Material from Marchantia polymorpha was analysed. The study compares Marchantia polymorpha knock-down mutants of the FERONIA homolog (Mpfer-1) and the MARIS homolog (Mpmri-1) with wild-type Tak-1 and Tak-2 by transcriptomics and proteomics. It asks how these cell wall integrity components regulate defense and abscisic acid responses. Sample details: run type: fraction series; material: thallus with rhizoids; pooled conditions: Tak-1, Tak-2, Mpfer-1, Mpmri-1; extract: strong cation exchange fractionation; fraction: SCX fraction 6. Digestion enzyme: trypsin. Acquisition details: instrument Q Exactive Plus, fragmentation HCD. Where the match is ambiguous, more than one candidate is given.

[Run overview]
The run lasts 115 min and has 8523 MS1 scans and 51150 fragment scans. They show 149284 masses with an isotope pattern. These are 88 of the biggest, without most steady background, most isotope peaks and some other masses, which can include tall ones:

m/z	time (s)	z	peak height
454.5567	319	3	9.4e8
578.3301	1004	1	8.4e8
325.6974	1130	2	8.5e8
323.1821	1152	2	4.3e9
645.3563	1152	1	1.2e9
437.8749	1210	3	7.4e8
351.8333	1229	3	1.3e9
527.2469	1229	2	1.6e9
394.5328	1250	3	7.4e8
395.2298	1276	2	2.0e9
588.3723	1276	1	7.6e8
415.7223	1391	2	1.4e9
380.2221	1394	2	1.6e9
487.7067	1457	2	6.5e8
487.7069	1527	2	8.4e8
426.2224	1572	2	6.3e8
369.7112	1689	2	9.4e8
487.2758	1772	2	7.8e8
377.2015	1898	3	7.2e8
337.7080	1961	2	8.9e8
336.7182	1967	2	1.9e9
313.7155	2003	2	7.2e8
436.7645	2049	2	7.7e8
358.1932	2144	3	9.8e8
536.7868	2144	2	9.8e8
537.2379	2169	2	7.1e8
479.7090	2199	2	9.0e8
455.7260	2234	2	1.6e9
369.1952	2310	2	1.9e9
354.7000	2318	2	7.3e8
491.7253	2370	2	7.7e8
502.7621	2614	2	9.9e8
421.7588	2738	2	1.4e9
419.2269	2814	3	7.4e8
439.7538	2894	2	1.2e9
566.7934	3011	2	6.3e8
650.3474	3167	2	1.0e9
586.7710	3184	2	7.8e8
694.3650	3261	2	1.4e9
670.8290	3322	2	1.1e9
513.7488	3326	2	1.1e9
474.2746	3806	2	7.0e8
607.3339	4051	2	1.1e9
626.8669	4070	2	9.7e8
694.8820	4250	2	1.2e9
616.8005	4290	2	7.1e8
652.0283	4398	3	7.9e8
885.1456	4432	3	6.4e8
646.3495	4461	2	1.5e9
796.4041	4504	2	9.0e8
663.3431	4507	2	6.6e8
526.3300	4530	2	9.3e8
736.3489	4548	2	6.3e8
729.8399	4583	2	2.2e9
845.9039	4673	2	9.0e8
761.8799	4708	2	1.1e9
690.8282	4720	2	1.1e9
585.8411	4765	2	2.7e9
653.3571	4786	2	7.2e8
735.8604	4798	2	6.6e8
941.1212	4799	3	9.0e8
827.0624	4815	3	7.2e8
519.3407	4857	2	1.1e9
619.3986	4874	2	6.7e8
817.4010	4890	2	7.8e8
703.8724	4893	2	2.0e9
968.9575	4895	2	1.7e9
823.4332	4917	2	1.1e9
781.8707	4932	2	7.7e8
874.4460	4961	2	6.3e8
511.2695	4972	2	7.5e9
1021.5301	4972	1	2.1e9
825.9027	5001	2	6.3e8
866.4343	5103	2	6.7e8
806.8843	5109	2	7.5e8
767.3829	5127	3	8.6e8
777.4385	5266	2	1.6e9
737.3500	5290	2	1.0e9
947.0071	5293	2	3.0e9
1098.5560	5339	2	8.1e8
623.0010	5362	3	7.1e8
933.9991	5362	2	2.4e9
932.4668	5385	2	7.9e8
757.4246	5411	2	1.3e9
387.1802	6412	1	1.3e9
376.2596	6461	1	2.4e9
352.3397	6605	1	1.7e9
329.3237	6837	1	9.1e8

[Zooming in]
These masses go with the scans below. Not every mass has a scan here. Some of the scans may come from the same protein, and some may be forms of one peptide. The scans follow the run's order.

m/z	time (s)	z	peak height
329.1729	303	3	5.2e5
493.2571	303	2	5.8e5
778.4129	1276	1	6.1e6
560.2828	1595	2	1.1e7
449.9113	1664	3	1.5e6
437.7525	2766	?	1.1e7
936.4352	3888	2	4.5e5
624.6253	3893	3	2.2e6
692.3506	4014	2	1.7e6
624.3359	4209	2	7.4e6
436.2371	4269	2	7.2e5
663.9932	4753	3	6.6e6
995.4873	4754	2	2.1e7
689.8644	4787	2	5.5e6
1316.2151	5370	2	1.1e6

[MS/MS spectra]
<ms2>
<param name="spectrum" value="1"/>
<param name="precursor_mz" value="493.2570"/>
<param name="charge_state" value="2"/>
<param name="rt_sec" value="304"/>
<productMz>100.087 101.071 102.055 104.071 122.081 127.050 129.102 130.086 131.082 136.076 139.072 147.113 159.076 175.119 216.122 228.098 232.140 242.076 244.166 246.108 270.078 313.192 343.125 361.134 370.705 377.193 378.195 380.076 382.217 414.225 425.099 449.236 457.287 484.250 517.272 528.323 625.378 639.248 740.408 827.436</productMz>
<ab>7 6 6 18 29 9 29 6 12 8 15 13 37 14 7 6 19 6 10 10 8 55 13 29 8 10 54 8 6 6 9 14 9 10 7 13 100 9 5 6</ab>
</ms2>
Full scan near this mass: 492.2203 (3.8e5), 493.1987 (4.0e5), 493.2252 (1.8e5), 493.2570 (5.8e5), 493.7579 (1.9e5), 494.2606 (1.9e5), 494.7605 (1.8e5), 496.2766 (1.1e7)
Top hit: TGSDPAGRPK
Estimated confidence: 0.99
Annotated peaks: 147.113 y1, 244.166 y2, 457.287 y4, 528.323 y5, 625.378 y6, 313.192 y6^2+, 740.408 y7, 370.705 y7^2+, 827.436 y8, 414.225 y8^2+, 159.076 b2, 246.108 b3, 361.134 b4, 129.102 y1-H2O, 130.086 y1-NH3, 228.098 b3-H2O, 343.125 b4-H2O, 131.082 a2, 484.250 prec-H2O^2+, 382.217 int PAGR

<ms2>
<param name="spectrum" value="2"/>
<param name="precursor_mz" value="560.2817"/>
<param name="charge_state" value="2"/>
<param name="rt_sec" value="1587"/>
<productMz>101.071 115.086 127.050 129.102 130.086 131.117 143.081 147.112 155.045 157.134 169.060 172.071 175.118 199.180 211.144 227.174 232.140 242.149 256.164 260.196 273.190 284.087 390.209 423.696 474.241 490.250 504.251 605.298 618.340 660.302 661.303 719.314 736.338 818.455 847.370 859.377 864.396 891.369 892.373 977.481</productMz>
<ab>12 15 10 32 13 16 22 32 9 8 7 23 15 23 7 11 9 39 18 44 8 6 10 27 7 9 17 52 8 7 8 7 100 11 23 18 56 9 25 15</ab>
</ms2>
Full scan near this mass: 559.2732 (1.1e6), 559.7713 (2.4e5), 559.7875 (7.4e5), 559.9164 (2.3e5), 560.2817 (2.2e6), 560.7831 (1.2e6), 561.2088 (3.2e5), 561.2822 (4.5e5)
Top hit: AALQMTNSQR
Estimated confidence: 0.99
Annotated peaks: 175.118 y1, 390.209 y3, 504.251 y4, 605.298 y5, 736.338 y6, 864.396 y7, 977.481 y8, 143.081 b2, 256.164 b3, 719.314 y6-NH3, 847.370 y7-NH3, 423.696 y7-H2O^2+, 115.086 a2, 242.149 int LQ, 101.071 imm. Q

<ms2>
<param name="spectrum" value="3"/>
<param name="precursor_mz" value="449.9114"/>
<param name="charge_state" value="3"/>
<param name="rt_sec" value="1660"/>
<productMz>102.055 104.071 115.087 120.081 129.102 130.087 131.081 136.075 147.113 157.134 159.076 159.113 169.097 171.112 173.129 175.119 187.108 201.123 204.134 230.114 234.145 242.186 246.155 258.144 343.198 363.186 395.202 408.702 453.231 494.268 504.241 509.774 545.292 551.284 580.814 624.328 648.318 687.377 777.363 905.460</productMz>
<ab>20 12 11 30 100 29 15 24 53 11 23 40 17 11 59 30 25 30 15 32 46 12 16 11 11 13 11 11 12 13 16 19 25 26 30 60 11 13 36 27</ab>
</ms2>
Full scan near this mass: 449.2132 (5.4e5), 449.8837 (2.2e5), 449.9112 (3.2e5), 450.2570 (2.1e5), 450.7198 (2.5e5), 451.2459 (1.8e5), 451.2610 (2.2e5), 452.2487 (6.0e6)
Top hit: VSAALKEEGVESK at M+1
Estimated confidence: 0.99
Annotated peaks: 147.113 y1, 234.145 y2, 363.186 y3, 648.318 y6, 777.363 y7, 905.460 y8, 453.231 y8^2+, 509.774 y9^2+, 545.292 y10^2+, 580.814 y11^2+, 624.328 y12^2+, 187.108 b2, 258.144 b3, 129.102 y1-H2O, 130.087 y1-NH3, 169.097 b2-H2O, 159.113 a2, 131.081 int SA-CO, 159.076 int SA, 230.114 int SAA, 242.186 int LK, 343.198 int SAAL, 102.055 imm. E

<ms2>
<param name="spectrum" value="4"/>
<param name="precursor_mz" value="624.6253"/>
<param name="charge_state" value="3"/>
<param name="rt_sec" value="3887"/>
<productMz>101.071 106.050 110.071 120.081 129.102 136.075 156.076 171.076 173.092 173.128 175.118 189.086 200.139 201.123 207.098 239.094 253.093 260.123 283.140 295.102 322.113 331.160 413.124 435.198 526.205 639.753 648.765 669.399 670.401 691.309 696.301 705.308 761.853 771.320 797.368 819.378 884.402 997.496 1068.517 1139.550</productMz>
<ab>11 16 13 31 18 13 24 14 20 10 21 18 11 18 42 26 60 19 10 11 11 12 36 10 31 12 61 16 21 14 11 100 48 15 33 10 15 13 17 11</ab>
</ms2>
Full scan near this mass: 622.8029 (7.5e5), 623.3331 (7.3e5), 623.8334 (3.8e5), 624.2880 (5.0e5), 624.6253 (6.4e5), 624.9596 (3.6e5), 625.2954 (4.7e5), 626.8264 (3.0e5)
Top hit: DHC[Carbamidomethyl]IPADRSEDLLAATS at M+1
Estimated confidence: 0.99
Annotated peaks: 106.050 y1, 207.098 y2, 253.093 b2, 413.124 b3, 526.205 b4, 648.765 b11^2+, 705.308 b12^2+, 761.853 b13^2+, 797.368 b14^2+, 189.086 y2-H2O, 260.123 y3-H2O, 331.160 y4-H2O, 696.301 b12-H2O^2+, 173.092 int AT, 110.071 imm. H

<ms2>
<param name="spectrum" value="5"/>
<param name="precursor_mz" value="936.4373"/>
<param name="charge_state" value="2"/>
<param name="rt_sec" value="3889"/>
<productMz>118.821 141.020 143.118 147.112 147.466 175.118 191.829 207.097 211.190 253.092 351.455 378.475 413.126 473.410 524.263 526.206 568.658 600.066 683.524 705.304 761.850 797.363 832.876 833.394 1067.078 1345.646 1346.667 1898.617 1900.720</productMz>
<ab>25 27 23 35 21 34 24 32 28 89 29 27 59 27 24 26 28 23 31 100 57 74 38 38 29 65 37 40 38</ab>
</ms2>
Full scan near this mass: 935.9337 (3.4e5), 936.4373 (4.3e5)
Top hit: DHC[Carbamidomethyl]IPADRSEDLLAATS at M+1
Estimated confidence: 0.90
Annotated peaks: 207.097 y2, 1345.646 y13, 253.092 b2, 413.126 b3, 526.206 b4, 705.304 b12^2+, 761.850 b13^2+, 797.363 b14^2+, 832.876 b15^2+

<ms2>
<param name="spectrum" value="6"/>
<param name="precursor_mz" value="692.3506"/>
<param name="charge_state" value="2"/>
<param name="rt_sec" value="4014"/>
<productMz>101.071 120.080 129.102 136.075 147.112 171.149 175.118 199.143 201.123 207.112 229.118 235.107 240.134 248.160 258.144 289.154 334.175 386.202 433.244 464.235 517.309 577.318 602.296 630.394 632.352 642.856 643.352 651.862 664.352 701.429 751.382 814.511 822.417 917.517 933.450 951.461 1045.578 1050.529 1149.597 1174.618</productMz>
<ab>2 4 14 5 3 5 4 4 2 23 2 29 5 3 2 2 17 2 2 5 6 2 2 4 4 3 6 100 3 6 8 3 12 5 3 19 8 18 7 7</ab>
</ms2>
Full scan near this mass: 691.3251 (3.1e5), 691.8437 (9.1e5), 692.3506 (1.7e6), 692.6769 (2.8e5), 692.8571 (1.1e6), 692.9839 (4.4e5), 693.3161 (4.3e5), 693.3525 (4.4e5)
Top hit: SFVVEASSLSETK
Estimated confidence: 0.99
Annotated peaks: 147.112 y1, 248.160 y2, 464.235 y4, 577.318 y5, 664.352 y6, 751.382 y7, 822.417 y8, 951.461 y9, 1050.529 y10, 1149.597 y11, 235.107 b2, 334.175 b3, 433.244 b4, 129.102 y1-H2O, 933.450 y9-H2O, 207.112 a2, 171.149 int VV-CO, 199.143 int VV, 201.123 int SL, 229.118 int VE, 120.080 imm. F

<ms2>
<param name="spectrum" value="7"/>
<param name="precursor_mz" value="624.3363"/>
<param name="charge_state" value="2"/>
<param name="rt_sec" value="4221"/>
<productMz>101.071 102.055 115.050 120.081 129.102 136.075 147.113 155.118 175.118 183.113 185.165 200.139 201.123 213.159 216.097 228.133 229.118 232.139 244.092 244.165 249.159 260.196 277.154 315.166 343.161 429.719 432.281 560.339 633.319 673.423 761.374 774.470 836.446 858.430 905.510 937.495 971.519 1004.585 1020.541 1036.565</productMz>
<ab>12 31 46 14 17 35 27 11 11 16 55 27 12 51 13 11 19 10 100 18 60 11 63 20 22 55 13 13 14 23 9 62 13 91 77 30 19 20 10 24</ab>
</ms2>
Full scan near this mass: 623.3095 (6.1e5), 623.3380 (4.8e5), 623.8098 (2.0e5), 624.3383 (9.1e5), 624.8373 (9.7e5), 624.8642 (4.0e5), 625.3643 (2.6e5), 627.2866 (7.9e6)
Top hit: GGEVMTLQTALK
Estimated confidence: 0.99
Annotated peaks: 147.113 y1, 260.196 y2, 432.281 y4, 560.339 y5, 673.423 y6, 774.470 y7, 905.510 y8, 1004.585 y9, 115.050 b2, 244.092 b3, 343.161 b4, 129.102 y1-H2O, 216.097 a3, 315.166 a4, 101.071 imm. Q, 102.055 imm. E

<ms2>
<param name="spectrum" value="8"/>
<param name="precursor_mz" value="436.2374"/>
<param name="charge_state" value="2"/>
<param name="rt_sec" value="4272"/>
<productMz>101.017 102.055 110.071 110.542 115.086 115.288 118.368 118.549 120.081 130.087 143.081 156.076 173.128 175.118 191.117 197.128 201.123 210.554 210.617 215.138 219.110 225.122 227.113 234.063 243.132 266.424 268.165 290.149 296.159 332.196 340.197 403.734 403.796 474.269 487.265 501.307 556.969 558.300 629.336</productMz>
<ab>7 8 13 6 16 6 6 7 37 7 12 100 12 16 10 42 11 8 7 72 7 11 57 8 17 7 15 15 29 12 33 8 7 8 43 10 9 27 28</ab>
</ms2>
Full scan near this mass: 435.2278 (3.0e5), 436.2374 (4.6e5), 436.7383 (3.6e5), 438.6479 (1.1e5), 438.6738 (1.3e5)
Top hit: ELAAFLAH
Estimated confidence: 0.50
Lower-ranked matches: EIAAFLAH (0.50)
These differ only by I and L, which have the same mass.
Annotated peaks for the leading candidate: 156.076 y1, 227.113 y2, 340.197 y3, 487.265 y4, 558.300 y5, 629.336 y6, 243.132 b2, 225.122 b2-H2O, 296.159 b3-H2O, 102.055 a1, 215.138 a2, 115.086 int AA-CO, 143.081 int AA, 290.149 int AAF, 332.196 int AFL, 110.071 imm. H, 120.081 imm. F

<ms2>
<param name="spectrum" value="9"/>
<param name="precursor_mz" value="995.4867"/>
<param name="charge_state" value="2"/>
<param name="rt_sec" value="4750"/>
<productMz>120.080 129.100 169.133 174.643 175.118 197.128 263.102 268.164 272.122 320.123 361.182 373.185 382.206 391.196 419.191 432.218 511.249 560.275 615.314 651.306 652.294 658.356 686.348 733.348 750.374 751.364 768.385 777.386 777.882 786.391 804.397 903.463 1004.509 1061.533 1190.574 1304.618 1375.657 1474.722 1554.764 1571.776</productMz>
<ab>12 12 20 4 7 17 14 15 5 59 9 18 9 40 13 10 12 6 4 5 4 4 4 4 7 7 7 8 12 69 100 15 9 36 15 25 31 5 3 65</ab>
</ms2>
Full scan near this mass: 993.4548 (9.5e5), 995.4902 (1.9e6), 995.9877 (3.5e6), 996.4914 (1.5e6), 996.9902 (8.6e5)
Top hit: FDGVPVANEGTVPFQAGER
Estimated confidence: 0.99
Annotated peaks: 175.118 y1, 361.182 y3, 432.218 y4, 560.275 y5, 804.397 y7, 903.463 y8, 1004.509 y9, 1061.533 y10, 1190.574 y11, 1304.618 y12, 1375.657 y13, 1474.722 y14, 1571.776 y15, 786.391 y15^2+, 263.102 b2, 320.123 b3, 419.191 b4, 615.314 b6, 686.348 b7, 777.386 y15-H2O^2+, 777.882 y15-NH3^2+, 391.196 a4, 658.356 a7, 169.133 int VP-CO, 197.128 int VP, 268.164 int PVA, 272.122 int DGV, 373.185 int PFQ, 382.206 int PVAN, 511.249 int PVANE, 120.080 imm. F

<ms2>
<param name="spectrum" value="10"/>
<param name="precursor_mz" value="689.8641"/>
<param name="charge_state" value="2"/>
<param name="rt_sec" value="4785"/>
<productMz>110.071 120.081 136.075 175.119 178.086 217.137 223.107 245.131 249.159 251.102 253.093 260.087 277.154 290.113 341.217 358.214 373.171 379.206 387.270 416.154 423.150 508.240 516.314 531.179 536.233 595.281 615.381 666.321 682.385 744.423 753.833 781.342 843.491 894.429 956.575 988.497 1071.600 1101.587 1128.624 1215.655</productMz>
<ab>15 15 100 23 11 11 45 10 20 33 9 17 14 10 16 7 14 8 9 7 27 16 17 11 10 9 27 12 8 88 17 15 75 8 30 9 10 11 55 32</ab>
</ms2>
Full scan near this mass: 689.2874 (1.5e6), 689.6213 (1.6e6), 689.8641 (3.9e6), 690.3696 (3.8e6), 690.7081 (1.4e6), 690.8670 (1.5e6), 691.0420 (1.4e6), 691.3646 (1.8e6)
Top hit: YSGDLVEVEVLR
Estimated confidence: 0.99
Annotated peaks: 175.119 y1, 387.270 y3, 516.314 y4, 615.381 y5, 744.423 y6, 843.491 y7, 956.575 y8, 1071.600 y9, 1128.624 y10, 1215.655 y11, 251.102 b2, 423.150 b4, 536.233 b5, 290.113 b3-H2O, 223.107 a2, 508.240 a5, 260.087 int SGD, 373.171 int SGDL, 136.075 imm. Y

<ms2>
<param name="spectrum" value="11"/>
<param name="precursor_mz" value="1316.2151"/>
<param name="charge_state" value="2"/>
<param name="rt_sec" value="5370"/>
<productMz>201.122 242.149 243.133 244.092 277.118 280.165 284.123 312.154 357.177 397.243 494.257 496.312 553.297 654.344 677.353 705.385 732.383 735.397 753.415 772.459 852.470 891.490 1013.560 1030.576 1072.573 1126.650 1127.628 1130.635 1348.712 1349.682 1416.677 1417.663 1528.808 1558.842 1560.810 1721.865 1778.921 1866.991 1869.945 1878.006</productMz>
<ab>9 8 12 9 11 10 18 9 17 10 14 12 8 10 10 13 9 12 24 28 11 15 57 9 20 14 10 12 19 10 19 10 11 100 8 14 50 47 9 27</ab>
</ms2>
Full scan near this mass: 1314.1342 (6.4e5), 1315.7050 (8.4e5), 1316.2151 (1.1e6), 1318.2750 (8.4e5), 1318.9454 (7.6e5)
Top hit: LQDPVTVVGYPIGGETISVTSGVVSR at M+1
Estimated confidence: 0.90
Annotated peaks: 705.385 y7, 891.490 y9, 1348.712 y14, 1558.842 y16, 1778.921 y18, 1878.006 y19, 242.149 b2, 357.177 b3, 553.297 b5, 654.344 b6, 753.415 b7, 852.470 b8, 1072.573 b10, 735.397 b7-H2O, 201.122 int VT, 244.092 int QD, 312.154 int DPV, 397.243 int PVTV, 496.312 int PVTVV

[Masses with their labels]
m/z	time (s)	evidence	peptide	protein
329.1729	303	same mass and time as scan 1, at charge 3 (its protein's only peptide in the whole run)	TGSDPAGRPK	Hydroxyproline O-arabinosyltransferase-like domain-containing protein (A0AAF6AP79) (rests on one peptide)
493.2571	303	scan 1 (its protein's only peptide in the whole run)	TGSDPAGRPK	Hydroxyproline O-arabinosyltransferase-like domain-containing protein (A0AAF6AP79) (rests on one peptide)
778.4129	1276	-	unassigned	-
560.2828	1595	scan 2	AALQMTNSQR	PDZ domain-containing protein (A0AAF6B3V1)
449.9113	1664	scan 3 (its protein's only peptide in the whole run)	VSAALKEEGVESK at M+1	Photolyase/cryptochrome alpha/beta domain-containing protein (A0AAF6ALU9) (rests on one peptide)
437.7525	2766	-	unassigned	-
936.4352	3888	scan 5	DHC[Carbamidomethyl]IPADRSEDLLAATS at M+1	PDZ domain-containing protein (A0AAF6B3V1)
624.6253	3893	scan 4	DHC[Carbamidomethyl]IPADRSEDLLAATS at M+1	PDZ domain-containing protein (A0AAF6B3V1)
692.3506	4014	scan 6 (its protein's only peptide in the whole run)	SFVVEASSLSETK	Photolyase/cryptochrome alpha/beta domain-containing protein (A0AAF6ALU9) (rests on one peptide)
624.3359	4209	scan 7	GGEVMTLQTALK	PDZ domain-containing protein (A0AAF6B3V1)
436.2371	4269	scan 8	ELAAFLAH (I or L uncertain)	Chitin-binding type-1 domain-containing protein (A0A176WR48)
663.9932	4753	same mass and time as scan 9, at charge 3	FDGVPVANEGTVPFQAGER	PDZ domain-containing protein (A0AAF6B3V1)
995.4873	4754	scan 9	FDGVPVANEGTVPFQAGER	PDZ domain-containing protein (A0AAF6B3V1)
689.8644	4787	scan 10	YSGDLVEVEVLR	PDZ domain-containing protein (A0AAF6B3V1)
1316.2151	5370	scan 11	LQDPVTVVGYPIGGETISVTSGVVSR at M+1	PDZ domain-containing protein (A0AAF6B3V1)

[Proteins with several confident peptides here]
- Scans 2, 4, 5, 7, 9, 10 and 11: 6 peptides of PDZ domain-containing protein (Mp_3g23130, A0AAF6B3V1). These scans cover residues 273-298, 394-403, 429-447, 458-481 and 622-638 of its 638 residues.
- Scans 3 and 6: 2 peptides of Photolyase/cryptochrome alpha/beta domain-containing protein (Mp_1g05530, A0AAF6ALU9). These scans cover residues 291-303 and 443-455 of its 556 residues.